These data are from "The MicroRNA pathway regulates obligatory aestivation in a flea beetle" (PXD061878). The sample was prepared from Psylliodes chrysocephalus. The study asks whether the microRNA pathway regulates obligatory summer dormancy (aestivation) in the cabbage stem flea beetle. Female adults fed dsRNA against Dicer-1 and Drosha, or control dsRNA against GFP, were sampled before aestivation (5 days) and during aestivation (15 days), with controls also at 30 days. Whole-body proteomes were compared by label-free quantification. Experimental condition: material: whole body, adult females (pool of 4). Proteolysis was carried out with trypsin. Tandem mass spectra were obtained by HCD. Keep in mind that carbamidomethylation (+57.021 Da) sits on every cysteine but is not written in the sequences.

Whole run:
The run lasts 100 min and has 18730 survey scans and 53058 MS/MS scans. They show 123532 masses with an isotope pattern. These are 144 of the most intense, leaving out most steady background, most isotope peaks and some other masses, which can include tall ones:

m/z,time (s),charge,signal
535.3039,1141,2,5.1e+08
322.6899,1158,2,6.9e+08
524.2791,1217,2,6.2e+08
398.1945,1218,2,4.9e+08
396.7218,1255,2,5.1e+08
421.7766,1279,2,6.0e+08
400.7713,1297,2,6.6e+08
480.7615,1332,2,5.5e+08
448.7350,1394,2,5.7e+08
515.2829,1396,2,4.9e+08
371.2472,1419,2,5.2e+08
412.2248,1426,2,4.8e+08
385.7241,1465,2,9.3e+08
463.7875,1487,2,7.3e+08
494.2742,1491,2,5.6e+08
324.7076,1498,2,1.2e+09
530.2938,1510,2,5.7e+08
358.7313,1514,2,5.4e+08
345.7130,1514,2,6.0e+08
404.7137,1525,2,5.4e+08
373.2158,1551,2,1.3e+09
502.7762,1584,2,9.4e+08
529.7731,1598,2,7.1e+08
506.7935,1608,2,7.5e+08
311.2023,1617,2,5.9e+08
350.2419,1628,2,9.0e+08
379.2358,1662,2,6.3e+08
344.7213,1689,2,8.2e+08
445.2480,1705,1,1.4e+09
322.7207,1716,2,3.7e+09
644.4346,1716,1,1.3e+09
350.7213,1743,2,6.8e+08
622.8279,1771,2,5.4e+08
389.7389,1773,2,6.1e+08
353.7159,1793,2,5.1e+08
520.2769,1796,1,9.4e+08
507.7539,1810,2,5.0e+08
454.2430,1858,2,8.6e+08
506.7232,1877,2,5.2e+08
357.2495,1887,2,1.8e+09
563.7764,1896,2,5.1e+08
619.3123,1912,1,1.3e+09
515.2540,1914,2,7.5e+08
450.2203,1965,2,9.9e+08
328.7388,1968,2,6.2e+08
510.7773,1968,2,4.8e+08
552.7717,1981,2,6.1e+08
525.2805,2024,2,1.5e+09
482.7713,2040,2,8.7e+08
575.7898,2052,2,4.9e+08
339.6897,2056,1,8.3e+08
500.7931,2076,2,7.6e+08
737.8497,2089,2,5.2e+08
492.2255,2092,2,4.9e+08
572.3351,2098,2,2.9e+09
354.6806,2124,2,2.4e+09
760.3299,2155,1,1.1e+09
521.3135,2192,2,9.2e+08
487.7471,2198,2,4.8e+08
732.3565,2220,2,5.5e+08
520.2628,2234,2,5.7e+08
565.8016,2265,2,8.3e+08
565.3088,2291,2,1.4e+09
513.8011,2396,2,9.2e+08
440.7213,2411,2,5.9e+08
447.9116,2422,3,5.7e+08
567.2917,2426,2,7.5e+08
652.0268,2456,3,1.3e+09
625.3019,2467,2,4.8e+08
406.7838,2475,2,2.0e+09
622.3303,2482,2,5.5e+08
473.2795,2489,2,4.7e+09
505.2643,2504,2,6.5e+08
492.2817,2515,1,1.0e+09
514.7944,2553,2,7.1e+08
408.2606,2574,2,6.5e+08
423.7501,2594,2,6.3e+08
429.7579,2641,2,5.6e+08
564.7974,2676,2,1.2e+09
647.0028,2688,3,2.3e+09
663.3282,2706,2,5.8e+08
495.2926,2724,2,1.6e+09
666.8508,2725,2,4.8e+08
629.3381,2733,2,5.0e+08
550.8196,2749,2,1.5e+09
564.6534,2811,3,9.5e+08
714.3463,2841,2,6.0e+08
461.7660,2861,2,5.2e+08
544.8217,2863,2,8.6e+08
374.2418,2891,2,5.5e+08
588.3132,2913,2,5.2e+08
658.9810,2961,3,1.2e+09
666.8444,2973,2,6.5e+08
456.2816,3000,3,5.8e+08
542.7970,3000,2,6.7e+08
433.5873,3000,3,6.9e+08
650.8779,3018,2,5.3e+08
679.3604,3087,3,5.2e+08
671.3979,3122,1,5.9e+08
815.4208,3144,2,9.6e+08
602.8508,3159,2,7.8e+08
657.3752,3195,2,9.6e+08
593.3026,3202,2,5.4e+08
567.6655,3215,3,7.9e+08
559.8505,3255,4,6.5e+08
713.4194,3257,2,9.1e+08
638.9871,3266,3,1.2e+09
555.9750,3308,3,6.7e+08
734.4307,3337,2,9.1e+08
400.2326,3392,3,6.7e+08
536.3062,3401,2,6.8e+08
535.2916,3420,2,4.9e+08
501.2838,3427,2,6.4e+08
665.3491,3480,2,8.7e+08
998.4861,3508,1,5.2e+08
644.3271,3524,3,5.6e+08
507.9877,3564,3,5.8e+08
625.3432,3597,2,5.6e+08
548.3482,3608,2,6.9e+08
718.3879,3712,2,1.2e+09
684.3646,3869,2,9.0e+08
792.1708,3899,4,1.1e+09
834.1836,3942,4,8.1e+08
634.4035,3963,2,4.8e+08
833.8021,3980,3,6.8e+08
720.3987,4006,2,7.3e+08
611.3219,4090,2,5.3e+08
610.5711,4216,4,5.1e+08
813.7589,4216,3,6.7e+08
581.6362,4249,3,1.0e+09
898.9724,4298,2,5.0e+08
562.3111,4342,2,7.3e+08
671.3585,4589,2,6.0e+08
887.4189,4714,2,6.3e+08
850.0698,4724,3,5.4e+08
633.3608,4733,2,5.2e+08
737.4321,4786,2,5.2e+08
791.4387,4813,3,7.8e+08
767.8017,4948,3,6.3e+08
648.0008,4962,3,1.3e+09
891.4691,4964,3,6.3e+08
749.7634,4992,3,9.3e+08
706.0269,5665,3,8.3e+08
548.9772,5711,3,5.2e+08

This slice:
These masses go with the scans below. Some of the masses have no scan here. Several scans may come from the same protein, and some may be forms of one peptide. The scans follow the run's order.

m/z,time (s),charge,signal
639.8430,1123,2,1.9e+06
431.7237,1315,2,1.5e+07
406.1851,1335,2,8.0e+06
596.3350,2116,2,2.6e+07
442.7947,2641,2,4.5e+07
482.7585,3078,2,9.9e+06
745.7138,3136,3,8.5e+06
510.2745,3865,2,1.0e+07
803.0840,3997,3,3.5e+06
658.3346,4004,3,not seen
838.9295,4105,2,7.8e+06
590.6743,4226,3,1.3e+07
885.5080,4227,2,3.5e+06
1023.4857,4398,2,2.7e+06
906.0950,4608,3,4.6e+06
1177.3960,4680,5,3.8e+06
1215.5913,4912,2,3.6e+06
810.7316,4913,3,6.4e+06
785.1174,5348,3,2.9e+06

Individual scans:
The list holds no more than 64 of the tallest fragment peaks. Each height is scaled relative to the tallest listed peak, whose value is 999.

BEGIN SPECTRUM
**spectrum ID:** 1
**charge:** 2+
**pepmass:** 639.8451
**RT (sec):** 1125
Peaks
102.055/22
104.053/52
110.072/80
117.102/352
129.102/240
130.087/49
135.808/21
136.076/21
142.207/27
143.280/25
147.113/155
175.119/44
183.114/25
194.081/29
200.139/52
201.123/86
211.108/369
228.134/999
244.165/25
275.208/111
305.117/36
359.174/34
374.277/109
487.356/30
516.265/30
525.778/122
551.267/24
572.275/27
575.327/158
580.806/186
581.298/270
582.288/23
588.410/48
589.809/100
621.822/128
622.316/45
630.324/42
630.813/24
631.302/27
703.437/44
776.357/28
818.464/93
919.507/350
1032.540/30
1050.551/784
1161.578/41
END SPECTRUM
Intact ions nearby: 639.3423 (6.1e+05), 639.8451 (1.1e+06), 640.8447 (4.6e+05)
Fragment assignments: 104.053 is imm(M); 129.102 is y1-H2O; 130.087 is y1-NH3; 147.113 is y1; 200.139 is a2; 211.108 is b2-NH3; 228.134 is b2; 275.208 is y2; 359.174 is b3; 374.277 is y3; 487.356 is y4; 525.778 is y9++; 580.806 is y10-H2O++; 581.298 is y10-NH3++; 588.410 is y5; 589.809 is y10++; 703.437 is y6; 818.464 is y7; 919.507 is y8; 1032.540 is y9-H2O; 1050.551 is y9; 1161.578 is y10-NH3
Ranked matches:
- VQMTDDTIVKK with an M+1 precursor 99%
Source protein: Uncharacterized protein (PSYICH_LOCUS217, A0A9P0CJ03)

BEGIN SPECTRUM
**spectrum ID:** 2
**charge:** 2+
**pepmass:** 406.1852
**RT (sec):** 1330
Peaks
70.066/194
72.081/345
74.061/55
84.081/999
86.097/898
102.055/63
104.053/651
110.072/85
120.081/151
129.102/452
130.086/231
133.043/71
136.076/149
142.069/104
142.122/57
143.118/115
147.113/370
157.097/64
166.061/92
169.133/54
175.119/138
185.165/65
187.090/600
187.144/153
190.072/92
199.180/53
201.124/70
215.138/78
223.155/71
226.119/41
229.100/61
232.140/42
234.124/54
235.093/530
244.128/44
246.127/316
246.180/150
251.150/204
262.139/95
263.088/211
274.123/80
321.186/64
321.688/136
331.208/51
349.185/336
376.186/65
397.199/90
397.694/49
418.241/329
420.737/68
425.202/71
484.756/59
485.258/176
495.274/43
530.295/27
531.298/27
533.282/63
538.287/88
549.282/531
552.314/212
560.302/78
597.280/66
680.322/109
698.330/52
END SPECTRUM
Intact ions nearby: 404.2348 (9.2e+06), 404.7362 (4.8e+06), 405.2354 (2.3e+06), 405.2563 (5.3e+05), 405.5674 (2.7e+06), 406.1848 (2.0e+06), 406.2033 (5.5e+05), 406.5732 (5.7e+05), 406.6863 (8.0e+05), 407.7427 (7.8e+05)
Fragment assignments: 72.081 is imm(V); 104.053 is imm(M); 175.119 is y1; 226.119 is int SVG-H2O; 232.140 is y2; 235.093 is a2; 244.128 is int SVG; 263.088 is b2; 331.208 is y3; 418.241 is y4; 549.282 is y5; 680.322 is y6
Ranked matches:
- MMMSVGR 99%
Source protein: Uncharacterized protein (PSYICH_LOCUS217, A0A9P0CJ03)

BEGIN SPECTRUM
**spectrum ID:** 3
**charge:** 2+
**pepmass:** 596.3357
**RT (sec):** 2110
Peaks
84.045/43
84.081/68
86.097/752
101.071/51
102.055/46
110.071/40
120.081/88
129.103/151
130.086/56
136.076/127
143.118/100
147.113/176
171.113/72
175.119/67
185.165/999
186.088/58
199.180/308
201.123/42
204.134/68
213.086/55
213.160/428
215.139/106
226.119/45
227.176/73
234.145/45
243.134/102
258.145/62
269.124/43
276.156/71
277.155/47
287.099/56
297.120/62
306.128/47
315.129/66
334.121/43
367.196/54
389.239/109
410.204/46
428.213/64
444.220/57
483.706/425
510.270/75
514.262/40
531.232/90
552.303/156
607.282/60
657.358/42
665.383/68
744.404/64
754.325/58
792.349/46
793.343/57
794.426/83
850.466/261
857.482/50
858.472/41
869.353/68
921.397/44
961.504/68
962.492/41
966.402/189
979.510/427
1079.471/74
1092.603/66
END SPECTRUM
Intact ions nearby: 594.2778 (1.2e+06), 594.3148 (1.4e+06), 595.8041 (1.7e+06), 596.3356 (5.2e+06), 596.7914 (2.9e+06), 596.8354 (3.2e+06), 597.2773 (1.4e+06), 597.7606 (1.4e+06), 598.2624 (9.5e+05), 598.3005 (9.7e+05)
Fragment assignments: 84.045 is imm(E-H2O); 84.081 is imm(K-NH3); 86.097 is imm(L/I); 101.071 is imm(Q); 102.055 is imm(E); 129.103 is y1-H2O; 130.086 is y1-NH3; 136.076 is imm(Y); 147.113 is y1; 185.165 is a2; 186.088 is int GQ; 213.160 is b2; 215.139 is int LE-CO; 243.134 is int LE; 258.145 is y2-H2O; 276.156 is y2; 277.155 is int IY; 297.120 is int EGQ-H2O; 315.129 is int EGQ; 389.239 is y3; 428.213 is int LEGQ; 552.303 is y4; 665.383 is y5; 850.466 is y7; 961.504 is y8-H2O; 979.510 is y8; 1092.603 is y9
Ranked matches:
- VLEGQIYLEK 99%
Source protein: 26S proteasome non-ATPase regulatory subunit 13 (PSYICH_LOCUS3380, A0A9P0GA17)

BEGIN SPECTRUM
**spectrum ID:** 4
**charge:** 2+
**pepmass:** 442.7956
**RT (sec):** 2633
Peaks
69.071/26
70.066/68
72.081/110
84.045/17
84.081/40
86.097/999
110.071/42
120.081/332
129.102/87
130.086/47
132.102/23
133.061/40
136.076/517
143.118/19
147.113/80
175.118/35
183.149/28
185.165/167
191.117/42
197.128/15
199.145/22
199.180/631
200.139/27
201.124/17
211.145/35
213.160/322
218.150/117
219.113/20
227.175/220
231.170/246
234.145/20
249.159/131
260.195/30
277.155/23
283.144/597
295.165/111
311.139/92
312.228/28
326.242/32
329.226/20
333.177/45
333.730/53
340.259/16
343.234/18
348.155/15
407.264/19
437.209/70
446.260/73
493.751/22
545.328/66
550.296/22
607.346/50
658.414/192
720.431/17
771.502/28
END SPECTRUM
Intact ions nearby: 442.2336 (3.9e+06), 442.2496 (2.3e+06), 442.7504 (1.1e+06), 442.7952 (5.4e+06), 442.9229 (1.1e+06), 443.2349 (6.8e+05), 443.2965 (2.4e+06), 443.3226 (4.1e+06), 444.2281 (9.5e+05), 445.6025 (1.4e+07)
Fragment assignments: 72.081 is imm(V); 84.081 is imm(K-NH3); 86.097 is imm(L/I); 129.102 is y1-H2O; 130.086 is y1-NH3; 147.113 is y1; 185.165 is int LV-CO; 199.180 is a2; 200.139 is y2-H2O; 201.124 is y2-NH3; 213.160 is int LV; 218.150 is y2; 227.175 is b2; 326.242 is int ILV; 333.177 is y3; 340.259 is b3; 446.260 is y4; 545.328 is y5; 658.414 is y6; 771.502 is y7
Ranked matches:
- IILVLDAK 99%
Source protein: Uncharacterized protein (PSYICH_LOCUS217, A0A9P0CJ03)

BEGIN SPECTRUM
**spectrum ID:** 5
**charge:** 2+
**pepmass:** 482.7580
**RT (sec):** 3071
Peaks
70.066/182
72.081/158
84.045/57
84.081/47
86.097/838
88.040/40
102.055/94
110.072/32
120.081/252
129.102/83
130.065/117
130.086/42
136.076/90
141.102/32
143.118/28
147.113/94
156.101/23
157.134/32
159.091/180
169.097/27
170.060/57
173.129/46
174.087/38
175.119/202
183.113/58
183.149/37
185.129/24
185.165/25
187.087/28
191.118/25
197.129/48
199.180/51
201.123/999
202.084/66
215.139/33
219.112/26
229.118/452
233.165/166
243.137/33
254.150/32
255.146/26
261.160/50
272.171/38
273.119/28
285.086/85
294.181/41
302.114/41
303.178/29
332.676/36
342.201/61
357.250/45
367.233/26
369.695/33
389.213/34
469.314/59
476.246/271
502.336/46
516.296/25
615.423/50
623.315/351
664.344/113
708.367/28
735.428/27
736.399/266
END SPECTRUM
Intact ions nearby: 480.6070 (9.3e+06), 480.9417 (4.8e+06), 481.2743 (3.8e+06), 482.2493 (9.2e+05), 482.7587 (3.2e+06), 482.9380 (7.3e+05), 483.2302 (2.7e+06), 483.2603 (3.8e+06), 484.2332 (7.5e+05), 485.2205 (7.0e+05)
Fragment assignments: 72.081 is imm(V); 86.097 is imm(L/I); 88.040 is a1; 120.081 is imm(F); 175.119 is y1; 201.123 is a2; 229.118 is b2; 233.165 is int LF-CO; 261.160 is int LF; 273.119 is y2-NH3; 342.201 is b3; 389.213 is y3; 476.246 is y4; 623.315 is y5; 736.399 is y6
Ranked matches:
- DILFSVDR 98%
Source protein: Neurexin-4 (PSYICH_LOCUS3388, A0A9P0CL03)

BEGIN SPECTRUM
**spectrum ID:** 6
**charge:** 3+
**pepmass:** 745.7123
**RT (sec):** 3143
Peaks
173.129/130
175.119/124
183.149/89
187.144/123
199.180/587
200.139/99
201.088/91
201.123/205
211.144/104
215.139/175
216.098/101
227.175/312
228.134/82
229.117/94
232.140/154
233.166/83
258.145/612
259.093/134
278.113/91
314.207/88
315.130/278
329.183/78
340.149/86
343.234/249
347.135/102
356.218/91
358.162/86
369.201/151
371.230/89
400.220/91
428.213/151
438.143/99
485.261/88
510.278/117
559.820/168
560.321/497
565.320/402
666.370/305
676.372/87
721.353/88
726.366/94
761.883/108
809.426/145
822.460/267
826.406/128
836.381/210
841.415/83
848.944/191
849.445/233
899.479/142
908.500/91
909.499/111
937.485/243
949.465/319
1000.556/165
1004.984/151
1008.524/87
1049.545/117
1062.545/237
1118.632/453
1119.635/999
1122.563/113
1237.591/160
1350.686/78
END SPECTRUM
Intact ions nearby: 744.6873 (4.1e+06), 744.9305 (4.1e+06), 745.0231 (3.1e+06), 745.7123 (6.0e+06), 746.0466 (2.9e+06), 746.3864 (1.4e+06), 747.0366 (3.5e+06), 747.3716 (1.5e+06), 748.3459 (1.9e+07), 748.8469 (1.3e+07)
Fragment assignments: 175.119 is y1; 199.180 is a2; 227.175 is b2; 232.140 is y2; 258.145 is int GVT; 340.149 is int EEV-H2O; 356.218 is b3; 358.162 is int EEV; 369.201 is y3; 485.261 is b4; 565.320 is y5; 666.370 is y6; 726.366 is y14++; 761.883 is y15++; 822.460 is y8; 826.406 is y16++; 937.485 is y9; 1004.984 is y19++; 1008.524 is y10; 1122.563 is y11; 1237.591 is y12; 1350.686 is y13
Ranked matches:
- IIEEVEATLDNADGVTPVHGR 99%
Source protein: 26S proteasome non-ATPase regulatory subunit 13 (PSYICH_LOCUS3380, A0A9P0GA17)

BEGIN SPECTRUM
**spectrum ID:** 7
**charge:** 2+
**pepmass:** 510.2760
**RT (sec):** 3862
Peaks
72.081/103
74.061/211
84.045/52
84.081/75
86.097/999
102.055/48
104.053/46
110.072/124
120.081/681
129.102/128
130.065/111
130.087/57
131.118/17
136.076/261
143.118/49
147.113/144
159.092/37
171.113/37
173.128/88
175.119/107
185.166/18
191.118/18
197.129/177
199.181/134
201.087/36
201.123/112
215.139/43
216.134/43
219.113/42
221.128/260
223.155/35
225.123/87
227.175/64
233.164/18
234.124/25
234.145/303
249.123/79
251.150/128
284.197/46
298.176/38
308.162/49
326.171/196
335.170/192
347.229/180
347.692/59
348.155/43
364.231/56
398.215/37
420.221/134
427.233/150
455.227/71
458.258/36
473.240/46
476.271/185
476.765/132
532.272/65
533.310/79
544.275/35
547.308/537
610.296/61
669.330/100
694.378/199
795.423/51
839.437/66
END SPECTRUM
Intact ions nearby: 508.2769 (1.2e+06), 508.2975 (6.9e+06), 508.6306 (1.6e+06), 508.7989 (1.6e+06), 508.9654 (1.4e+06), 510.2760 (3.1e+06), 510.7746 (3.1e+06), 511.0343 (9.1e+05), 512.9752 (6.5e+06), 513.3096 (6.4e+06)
Fragment assignments: 74.061 is imm(T); 84.045 is a1; 84.081 is imm(K-NH3); 86.097 is imm(L/I); 102.055 is imm(E); 120.081 is imm(F); 129.102 is y1-H2O; 130.087 is y1-NH3; 147.113 is y1; 173.128 is int IS-CO; 191.118 is int FA-CO; 197.129 is a2; 201.087 is int AE; 201.123 is int IS; 215.139 is int LT; 216.134 is y2-H2O; 219.113 is int FA; 221.128 is int TF-CO; 225.123 is b2; 234.145 is y2; 249.123 is int TF; 298.176 is a3; 308.162 is b3-H2O; 326.171 is b3; 347.229 is y3; 347.692 is y6++; 348.155 is int FAE; 398.215 is y7++; 455.227 is b4-H2O; 458.258 is y4-H2O; 473.240 is b4; 476.271 is y4; 544.275 is b5; 547.308 is y5; 694.378 is y6; 795.423 is y7
Ranked matches:
- [Gln->pyro-Glu]-QLTFAEISK 99%
Source protein: 26S proteasome non-ATPase regulatory subunit 13 (PSYICH_LOCUS3380, A0A9P0GA17)

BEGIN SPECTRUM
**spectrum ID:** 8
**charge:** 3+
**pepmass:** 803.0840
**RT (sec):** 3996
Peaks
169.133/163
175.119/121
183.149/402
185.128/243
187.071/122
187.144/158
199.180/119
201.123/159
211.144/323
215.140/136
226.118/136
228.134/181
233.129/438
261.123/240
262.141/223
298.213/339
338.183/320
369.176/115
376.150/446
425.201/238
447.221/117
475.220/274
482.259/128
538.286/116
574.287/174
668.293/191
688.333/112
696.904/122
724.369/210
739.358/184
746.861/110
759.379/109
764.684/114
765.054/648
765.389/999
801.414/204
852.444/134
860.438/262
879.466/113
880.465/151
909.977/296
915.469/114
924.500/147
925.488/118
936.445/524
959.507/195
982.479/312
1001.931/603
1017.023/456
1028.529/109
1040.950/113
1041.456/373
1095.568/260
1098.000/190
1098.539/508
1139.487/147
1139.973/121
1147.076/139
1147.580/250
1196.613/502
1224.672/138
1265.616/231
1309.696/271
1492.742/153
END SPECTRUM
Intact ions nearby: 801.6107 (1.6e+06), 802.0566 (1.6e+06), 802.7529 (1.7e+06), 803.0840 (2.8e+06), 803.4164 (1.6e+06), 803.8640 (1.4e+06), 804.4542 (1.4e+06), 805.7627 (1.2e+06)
Fragment assignments: 183.149 is a2; 211.144 is b2; 262.141 is y2; 376.150 is int PYD; 425.201 is y3; 475.220 is int PYDV; 538.286 is y4; 574.287 is int PYDVV; 688.333 is int PYDVVN; 724.369 is y5; 765.054 is y19+++; 765.389 is y19+++ iso1; 801.414 is b7; 860.438 is y14++; 909.977 is y15++; 936.445 is y7; 959.507 is y16++; 1017.023 is y17++; 1028.529 is b9; 1147.076 is y19++; 1147.580 is y19++ iso1; 1265.616 is y10; 1492.742 is y12
Ranked matches:
- IPYDVVNINLSNKPDWLYDK with an M+1 precursor 99%
Source protein: Uncharacterized protein (PSYICH_LOCUS217, A0A9P0CJ03)

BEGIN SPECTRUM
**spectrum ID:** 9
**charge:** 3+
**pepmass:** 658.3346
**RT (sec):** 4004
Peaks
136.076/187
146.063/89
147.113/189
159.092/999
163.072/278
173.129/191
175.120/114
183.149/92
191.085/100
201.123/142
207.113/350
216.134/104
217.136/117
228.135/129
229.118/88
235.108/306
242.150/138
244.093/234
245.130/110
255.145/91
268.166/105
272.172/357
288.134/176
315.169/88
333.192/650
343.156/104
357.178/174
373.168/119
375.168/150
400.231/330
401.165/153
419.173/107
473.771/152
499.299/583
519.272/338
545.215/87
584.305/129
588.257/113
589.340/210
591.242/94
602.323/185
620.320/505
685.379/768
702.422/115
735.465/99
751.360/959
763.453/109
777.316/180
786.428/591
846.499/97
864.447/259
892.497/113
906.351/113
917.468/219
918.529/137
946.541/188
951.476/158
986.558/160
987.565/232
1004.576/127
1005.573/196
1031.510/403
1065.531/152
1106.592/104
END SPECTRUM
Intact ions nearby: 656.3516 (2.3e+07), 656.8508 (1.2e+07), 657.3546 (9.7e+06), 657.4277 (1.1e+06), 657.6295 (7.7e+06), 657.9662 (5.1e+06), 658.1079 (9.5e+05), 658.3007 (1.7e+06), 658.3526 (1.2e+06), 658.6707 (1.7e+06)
Fragment assignments: 159.092 is imm(W); 175.120 is y1; 242.150 is b3; 255.145 is y2-NH3; 272.172 is y2; 315.169 is int TVN; 357.178 is b4; 400.231 is y3; 401.165 is int MTW-H2O; 419.173 is int MTW; 499.299 is y4; 584.305 is b6; 685.379 is y5; 786.428 is y6; 917.468 is y7; 1031.510 is y8
Ranked matches:
- GAIDQVASTVNMTWVQPR 99%
Source protein: 26S proteasome non-ATPase regulatory subunit 13 (PSYICH_LOCUS3380, A0A9P0GA17)

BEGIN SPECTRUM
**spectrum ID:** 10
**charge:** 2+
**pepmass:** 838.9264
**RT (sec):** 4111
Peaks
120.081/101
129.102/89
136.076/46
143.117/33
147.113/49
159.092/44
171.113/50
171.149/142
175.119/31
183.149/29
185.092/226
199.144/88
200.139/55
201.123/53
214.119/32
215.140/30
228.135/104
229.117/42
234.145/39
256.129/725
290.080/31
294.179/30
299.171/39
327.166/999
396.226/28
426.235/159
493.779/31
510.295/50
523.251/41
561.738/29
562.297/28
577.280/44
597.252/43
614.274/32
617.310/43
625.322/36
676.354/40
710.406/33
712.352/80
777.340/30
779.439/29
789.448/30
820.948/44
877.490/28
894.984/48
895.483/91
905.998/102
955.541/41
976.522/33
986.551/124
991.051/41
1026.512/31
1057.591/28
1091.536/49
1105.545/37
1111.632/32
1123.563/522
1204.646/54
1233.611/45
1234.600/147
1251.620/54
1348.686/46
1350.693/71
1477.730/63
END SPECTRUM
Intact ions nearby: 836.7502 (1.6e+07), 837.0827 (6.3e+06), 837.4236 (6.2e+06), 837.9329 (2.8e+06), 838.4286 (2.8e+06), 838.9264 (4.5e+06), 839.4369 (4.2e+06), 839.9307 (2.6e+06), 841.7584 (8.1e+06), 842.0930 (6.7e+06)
Fragment assignments: 129.102 is y1-H2O; 136.076 is imm(Y); 143.117 is int AV-CO; 147.113 is y1; 171.113 is int AV; 185.092 is b2; 201.123 is int IS; 214.119 is int AAA; 228.135 is a3; 234.145 is y2; 256.129 is b3; 299.171 is a4; 327.166 is b4; 396.226 is int AVQP; 426.235 is b5; 510.295 is y4; 617.310 is y11-H2O++; 625.322 is y5; 712.352 is y6; 1026.512 is y9; 1105.545 is y10-H2O; 1123.563 is y10; 1233.611 is y11-H2O; 1234.600 is y11-NH3; 1251.620 is y11; 1350.693 is y12
Ranked matches:
- [Acetyl]-AAAAVQPSNISDYLSK 99%
Source protein: 26S proteasome non-ATPase regulatory subunit 13 (PSYICH_LOCUS3380, A0A9P0GA17)

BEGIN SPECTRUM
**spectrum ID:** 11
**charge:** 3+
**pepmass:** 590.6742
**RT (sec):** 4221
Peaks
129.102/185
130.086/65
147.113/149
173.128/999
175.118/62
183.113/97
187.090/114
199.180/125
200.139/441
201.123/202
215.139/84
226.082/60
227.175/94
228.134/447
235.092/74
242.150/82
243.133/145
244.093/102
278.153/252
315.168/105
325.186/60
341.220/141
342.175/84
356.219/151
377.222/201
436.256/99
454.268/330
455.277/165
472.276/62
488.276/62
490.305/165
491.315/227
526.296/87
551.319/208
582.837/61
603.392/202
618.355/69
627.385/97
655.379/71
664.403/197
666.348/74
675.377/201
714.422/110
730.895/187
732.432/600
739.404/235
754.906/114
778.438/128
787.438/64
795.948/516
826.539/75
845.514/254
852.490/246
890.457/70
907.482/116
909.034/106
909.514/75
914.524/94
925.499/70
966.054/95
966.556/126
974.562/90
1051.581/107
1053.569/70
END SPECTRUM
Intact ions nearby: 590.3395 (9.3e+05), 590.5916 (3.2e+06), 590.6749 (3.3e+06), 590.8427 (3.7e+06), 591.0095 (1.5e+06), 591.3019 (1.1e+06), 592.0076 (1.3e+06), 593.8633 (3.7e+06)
Fragment assignments: 129.102 is y1-H2O; 130.086 is y1-NH3; 147.113 is y1; 278.153 is y2; 325.186 is int PLN; 356.219 is int IEL; 377.222 is y3; 454.268 is b4-H2O; 472.276 is b4; 490.305 is y4; 551.319 is b5-H2O; 603.392 is y5; 664.403 is b6-H2O; 714.422 is y6-H2O; 732.432 is y6; 778.438 is b7-H2O; 845.514 is y7; 907.482 is b8-H2O; 925.499 is b8; 974.562 is y8
Ranked matches:
- ETKLPLNEIELLVMK 99%
Source protein: 26S proteasome non-ATPase regulatory subunit 13 (PSYICH_LOCUS3380, A0A9P0GA17)
Probably co-isolated: SLNLNLILQNALHMRPGVNIK (4+, m/z 590.34): 201.123 is b2; 315.168 is b3; 627.385 is y6; 655.379 is b6; 914.524 is y8; 1051.581 is y9

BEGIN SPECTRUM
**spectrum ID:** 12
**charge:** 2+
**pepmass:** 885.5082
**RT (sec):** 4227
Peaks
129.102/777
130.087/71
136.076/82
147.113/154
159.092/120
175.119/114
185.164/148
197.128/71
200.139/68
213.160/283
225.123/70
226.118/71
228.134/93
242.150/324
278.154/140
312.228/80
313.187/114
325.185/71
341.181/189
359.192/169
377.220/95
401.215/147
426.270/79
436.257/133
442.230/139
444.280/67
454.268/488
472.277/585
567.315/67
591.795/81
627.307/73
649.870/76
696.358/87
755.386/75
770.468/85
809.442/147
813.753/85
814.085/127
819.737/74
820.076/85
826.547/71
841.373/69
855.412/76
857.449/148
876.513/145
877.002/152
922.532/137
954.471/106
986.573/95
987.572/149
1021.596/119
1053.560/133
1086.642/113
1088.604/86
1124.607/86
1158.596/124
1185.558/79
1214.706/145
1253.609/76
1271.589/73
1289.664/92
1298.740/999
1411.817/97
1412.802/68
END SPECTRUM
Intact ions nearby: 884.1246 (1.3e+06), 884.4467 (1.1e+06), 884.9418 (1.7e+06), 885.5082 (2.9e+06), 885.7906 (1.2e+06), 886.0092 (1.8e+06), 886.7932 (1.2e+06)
The same neutral mass as scan 11, at another charge and at about the same time. Shared peaks include scan 11's b4, y1, y2 and y3.
Fragment assignments: 129.102 is y1-H2O; 130.087 is y1-NH3; 147.113 is y1; 278.154 is y2; 325.185 is int PLN; 341.181 is b3-H2O; 359.192 is b3; 377.220 is y3; 444.280 is a4; 454.268 is b4-H2O; 472.277 is b4; 567.315 is int PLNEI; 649.870 is y11++; 696.358 is int PLNEIE; 770.468 is y13++; 877.002 is precursor-NH3++; 1088.604 is y9; 1298.740 is y11; 1411.817 is y12
Ranked matches:
- ETKLPLNEIELLVMK 99%
Source protein: 26S proteasome non-ATPase regulatory subunit 13 (PSYICH_LOCUS3380, A0A9P0GA17)

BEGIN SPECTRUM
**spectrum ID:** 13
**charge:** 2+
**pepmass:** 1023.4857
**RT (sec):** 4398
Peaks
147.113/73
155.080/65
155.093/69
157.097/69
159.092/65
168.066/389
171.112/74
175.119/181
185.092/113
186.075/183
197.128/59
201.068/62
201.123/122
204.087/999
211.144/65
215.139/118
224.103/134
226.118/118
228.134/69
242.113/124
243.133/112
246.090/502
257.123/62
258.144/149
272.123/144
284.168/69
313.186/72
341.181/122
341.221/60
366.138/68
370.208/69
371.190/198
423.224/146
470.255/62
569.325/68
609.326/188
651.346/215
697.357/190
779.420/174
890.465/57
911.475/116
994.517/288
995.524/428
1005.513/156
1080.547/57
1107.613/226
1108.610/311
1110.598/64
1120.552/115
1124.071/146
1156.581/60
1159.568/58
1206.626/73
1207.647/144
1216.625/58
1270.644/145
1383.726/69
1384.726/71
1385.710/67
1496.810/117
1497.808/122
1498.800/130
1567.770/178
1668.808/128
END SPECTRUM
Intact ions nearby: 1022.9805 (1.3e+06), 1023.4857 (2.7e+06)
Fragment assignments: 147.113 is y1; 246.090 is b2; 258.144 is y2-H2O; 423.224 is y3; 609.326 is y5; 779.420 is y7; 890.465 is y8-NH3; 994.517 is y9; 995.524 is y9 iso1; 1107.613 is y10; 1108.610 is y10 iso1
Ranked matches:
- MNMTDDEVISQGLSVFEK with an M+3 precursor 90%
Source protein: Uncharacterized protein (PSYICH_LOCUS217, A0A9P0CJ03)

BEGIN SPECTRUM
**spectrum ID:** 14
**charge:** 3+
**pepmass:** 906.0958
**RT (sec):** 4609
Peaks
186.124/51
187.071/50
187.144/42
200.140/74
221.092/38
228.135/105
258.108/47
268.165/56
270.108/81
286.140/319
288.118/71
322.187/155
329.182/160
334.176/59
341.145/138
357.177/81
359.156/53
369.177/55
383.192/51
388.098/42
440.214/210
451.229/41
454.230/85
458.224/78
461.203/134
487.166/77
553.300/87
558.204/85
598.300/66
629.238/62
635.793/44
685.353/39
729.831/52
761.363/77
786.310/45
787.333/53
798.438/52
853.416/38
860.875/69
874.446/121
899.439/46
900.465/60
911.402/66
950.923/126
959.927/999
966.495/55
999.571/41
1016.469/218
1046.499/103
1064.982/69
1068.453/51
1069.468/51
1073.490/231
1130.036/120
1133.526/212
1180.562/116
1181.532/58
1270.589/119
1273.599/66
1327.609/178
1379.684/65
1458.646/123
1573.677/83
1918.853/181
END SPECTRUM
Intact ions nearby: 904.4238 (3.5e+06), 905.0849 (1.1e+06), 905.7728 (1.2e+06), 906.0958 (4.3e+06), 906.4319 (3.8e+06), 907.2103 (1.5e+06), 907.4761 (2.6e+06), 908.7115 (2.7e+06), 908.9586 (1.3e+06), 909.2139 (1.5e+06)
Fragment assignments: 187.071 is int AD; 200.140 is int IN-CO; 228.135 is int IN; 258.108 is int ADA; 270.108 is int DAT-H2O; 286.140 is b3; 288.118 is int DAT; 322.187 is y2; 329.182 is a4; 357.177 is b4; 359.156 is int ADAT; 440.214 is b5-H2O; 451.229 is y3; 458.224 is b5; 461.203 is int PTFD; 553.300 is b6-H2O; 598.300 is y4; 635.793 is y10++; 685.353 is b7; 729.831 is y12++; 761.363 is y5; 787.333 is y13++; 798.438 is b8; 860.875 is y14++; 874.446 is y6; 911.402 is y15++; 950.923 is y16-H2O++; 959.927 is y16++; 1016.469 is y17++; 1046.499 is y8; 1064.982 is y18-NH3++; 1073.490 is y18++; 1130.036 is y19++; 1133.526 is y9; 1180.562 is y20++; 1270.589 is y10; 1273.599 is y22++; 1327.609 is y11; 1458.646 is y12; 1573.677 is y13; 1918.853 is y16
Ranked matches:
- VADATINLPTFDMGHSGDIYFEFR 99%
Source protein: Neurexin-4 (PSYICH_LOCUS3388, A0A9P0CL03)

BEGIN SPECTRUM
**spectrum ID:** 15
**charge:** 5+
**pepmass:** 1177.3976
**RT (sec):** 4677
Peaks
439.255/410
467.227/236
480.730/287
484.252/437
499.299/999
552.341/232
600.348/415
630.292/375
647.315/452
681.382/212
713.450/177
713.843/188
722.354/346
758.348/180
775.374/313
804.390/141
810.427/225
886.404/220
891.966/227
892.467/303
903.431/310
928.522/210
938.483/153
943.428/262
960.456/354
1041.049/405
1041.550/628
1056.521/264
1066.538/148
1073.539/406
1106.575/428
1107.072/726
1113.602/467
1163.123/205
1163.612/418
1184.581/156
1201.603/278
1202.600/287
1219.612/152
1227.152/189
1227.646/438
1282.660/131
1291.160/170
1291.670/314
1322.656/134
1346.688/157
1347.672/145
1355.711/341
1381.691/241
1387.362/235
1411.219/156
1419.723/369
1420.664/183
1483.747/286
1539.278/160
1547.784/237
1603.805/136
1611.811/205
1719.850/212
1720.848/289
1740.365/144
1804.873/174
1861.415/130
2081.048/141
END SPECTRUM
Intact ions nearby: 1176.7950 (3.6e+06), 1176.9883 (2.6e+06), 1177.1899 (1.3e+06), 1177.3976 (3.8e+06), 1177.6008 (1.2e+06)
Fragment assignments: none
Ranked matches: no reliable match

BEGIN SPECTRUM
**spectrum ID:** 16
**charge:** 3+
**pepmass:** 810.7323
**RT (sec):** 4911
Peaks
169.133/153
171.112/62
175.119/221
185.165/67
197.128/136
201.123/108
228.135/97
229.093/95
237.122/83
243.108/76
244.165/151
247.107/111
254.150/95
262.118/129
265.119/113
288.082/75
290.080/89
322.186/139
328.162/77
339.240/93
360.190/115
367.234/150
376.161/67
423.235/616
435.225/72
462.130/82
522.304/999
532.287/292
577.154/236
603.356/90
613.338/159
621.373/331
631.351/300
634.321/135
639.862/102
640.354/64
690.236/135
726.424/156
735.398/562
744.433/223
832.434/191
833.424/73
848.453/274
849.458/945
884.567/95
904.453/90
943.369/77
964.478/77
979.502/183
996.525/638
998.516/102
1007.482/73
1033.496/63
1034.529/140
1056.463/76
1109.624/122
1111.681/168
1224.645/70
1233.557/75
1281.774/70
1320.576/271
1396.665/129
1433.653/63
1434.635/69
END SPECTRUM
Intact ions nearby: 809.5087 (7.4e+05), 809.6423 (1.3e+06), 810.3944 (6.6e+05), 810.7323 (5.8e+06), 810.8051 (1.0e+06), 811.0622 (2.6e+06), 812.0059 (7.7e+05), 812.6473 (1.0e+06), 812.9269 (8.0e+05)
Fragment assignments: 169.133 is int PV-CO; 171.112 is int LG; 175.119 is y1; 197.128 is int PV; 201.123 is int VT; 229.093 is int NN; 237.122 is a2; 247.107 is b2-H2O; 254.150 is int GPV; 262.118 is int FN; 265.119 is b2; 288.082 is int GDD; 290.080 is int CE; 322.186 is y2; 328.162 is int NNV; 360.190 is b3-H2O; 367.234 is int LGPV; 376.161 is int FNN; 423.235 is y3; 435.225 is b4; 462.130 is int CEGD; 522.304 is y4; 532.287 is b5; 603.356 is y5-H2O; 613.338 is b6-H2O; 621.373 is y5; 631.351 is b6; 726.424 is b7-H2O; 744.433 is b7; 832.434 is y7-NH3; 849.458 is y7; 904.453 is b8; 979.502 is y8-NH3; 996.525 is y8; 1033.496 is b9; 1109.624 is y9; 1224.645 is y10; 1320.576 is b12; 1396.665 is y12; 1433.653 is b13
Ranked matches:
- YTLGPVICEGDDLFNNVVTFR with an M+1 precursor 99%
Source protein: Neurexin-4 (PSYICH_LOCUS3388, A0A9P0CL03)

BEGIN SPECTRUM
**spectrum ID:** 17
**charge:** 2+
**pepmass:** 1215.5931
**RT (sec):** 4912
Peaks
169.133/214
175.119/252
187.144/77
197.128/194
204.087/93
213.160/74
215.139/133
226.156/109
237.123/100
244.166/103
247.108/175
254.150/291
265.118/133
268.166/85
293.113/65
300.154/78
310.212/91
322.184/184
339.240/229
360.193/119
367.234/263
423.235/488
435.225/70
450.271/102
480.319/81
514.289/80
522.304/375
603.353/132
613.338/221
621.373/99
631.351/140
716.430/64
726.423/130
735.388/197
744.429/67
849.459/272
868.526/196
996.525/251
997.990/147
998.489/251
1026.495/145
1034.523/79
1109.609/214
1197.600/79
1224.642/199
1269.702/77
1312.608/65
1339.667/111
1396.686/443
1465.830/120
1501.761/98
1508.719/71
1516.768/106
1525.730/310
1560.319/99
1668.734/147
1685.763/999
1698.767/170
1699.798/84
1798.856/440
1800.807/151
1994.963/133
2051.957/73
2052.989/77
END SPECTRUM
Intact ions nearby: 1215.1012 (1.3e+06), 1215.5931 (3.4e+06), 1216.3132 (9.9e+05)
Fragment assignments: 169.133 is int PV-CO; 175.119 is y1; 187.144 is int TL-CO; 197.128 is int PV; 213.160 is int VI; 215.139 is int TL; 237.123 is a2; 247.108 is b2-H2O; 254.150 is int GPV; 265.118 is b2; 268.166 is int LGP; 310.212 is int PVI; 322.184 is y2; 360.193 is b3-H2O; 367.234 is int LGPV; 423.235 is y3; 435.225 is b4; 522.304 is y4; 603.353 is a6; 613.338 is b6-H2O; 621.373 is y5; 631.351 is b6; 716.430 is a7; 726.423 is b7-H2O; 744.429 is b7; 849.459 is y7; 996.525 is y8; 997.990 is y17++; 998.489 is y17++ iso1; 1026.495 is y18++; 1109.609 is y9; 1224.642 is y10; 1339.667 is y11; 1396.686 is y12; 1525.730 is y13; 1668.734 is y14-NH3; 1685.763 is y14; 1798.856 is y15; 1994.963 is y17
Ranked matches:
- YTLGPVICEGDDLFNNVVTFR with an M+1 precursor 99%
Source protein: Neurexin-4 (PSYICH_LOCUS3388, A0A9P0CL03)

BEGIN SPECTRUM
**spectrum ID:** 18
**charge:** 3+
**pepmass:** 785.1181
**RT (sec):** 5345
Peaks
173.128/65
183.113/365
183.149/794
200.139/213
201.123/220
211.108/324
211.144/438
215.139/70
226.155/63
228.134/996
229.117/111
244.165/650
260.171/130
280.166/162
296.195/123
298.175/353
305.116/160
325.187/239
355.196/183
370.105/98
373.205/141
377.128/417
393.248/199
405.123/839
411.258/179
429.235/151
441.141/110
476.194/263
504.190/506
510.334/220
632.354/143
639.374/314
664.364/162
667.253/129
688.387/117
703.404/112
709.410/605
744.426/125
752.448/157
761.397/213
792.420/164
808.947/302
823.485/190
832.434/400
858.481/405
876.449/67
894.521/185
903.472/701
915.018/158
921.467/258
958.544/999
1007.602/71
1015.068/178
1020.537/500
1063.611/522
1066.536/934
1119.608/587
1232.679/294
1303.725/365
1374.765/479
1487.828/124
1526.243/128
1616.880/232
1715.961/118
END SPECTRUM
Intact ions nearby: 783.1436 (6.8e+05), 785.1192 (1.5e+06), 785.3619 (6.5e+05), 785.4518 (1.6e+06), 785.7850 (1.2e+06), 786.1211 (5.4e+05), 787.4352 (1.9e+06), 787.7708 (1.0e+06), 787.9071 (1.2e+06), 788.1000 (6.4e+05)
Fragment assignments: 173.128 is int LS-CO; 183.113 is int LS-H2O; 183.149 is int PL-CO; 200.139 is a2; 201.123 is int LS; 211.108 is b2-NH3; 211.144 is int PL; 226.155 is y2-H2O; 228.134 is b2; 229.117 is int VE; 244.165 is y2; 280.166 is int PLS-H2O; 298.175 is int PLS; 325.187 is b3; 355.196 is y3-H2O; 373.205 is y3; 411.258 is int PLSL; 429.235 is int SLVE; 639.374 is int PLSLVE; 664.364 is y5; 709.410 is y19+++; 744.426 is y13++; 792.420 is y6; 808.947 is y14++; 858.481 is y15++; 903.472 is y7-H2O; 915.018 is y16++; 921.467 is y7; 958.544 is y17++; 1015.068 is y18++; 1020.537 is y8; 1063.611 is y19++; 1119.608 is y9; 1232.679 is y10; 1303.725 is y11; 1374.765 is y12; 1487.828 is y13; 1616.880 is y14; 1715.961 is y15
Ranked matches:
- INPLSLVEIAAIVVEQYKEPK 99%
Source protein: 26S proteasome non-ATPase regulatory subunit 13 (PSYICH_LOCUS3380, A0A9P0GA17)

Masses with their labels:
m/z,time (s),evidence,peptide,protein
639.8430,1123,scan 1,VQMTDDTIVKK with an M+1 precursor,Uncharacterized protein (A0A9P0CJ03)
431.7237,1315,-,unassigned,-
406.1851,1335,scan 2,MMMSVGR,Uncharacterized protein (A0A9P0CJ03)
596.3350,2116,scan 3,VLEGQIYLEK,26S proteasome non-ATPase regulatory subunit 13 (A0A9P0GA17)
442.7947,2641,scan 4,IILVLDAK,Uncharacterized protein (A0A9P0CJ03)
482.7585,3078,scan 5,DILFSVDR,Neurexin-4 (A0A9P0CL03)
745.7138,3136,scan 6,IIEEVEATLDNADGVTPVHGR,26S proteasome non-ATPase regulatory subunit 13 (A0A9P0GA17)
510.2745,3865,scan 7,[Gln->pyro-Glu]-QLTFAEISK,26S proteasome non-ATPase regulatory subunit 13 (A0A9P0GA17)
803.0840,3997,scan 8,IPYDVVNINLSNKPDWLYDK with an M+1 precursor,Uncharacterized protein (A0A9P0CJ03)
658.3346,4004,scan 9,GAIDQVASTVNMTWVQPR,26S proteasome non-ATPase regulatory subunit 13 (A0A9P0GA17)
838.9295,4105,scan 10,[Acetyl]-AAAAVQPSNISDYLSK,26S proteasome non-ATPase regulatory subunit 13 (A0A9P0GA17)
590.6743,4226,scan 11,ETKLPLNEIELLVMK,26S proteasome non-ATPase regulatory subunit 13 (A0A9P0GA17)
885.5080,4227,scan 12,ETKLPLNEIELLVMK,26S proteasome non-ATPase regulatory subunit 13 (A0A9P0GA17)
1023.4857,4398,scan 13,MNMTDDEVISQGLSVFEK with an M+3 precursor,Uncharacterized protein (A0A9P0CJ03)
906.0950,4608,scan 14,VADATINLPTFDMGHSGDIYFEFR,Neurexin-4 (A0A9P0CL03)
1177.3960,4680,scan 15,unassigned,-
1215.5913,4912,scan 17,YTLGPVICEGDDLFNNVVTFR with an M+1 precursor,Neurexin-4 (A0A9P0CL03)
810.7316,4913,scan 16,YTLGPVICEGDDLFNNVVTFR with an M+1 precursor,Neurexin-4 (A0A9P0CL03)
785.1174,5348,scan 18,INPLSLVEIAAIVVEQYKEPK,26S proteasome non-ATPase regulatory subunit 13 (A0A9P0GA17)

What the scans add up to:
- Scans 1, 2, 4, 8 and 13: 5 peptides of Uncharacterized protein (PSYICH_LOCUS217, A0A9P0CJ03). These scans cover residues 31-38, 40-59, 123-147 and 201-211 of its 240 residues.
- Scans 3, 6, 7, 9, 10, 11, 12 and 18: 7 peptides of 26S proteasome non-ATPase regulatory subunit 13 (PSYICH_LOCUS3380, A0A9P0GA17). These scans cover residues 2-17, 79-99, 124-133, 143-163, 299-322 and 331-348 of its 386 residues.
- Scans 5, 14, 16 and 17: 3 peptides of Neurexin-4 (PSYICH_LOCUS3388, A0A9P0CL03). These scans cover residues 266-273 and 774-818 of its 930 residues.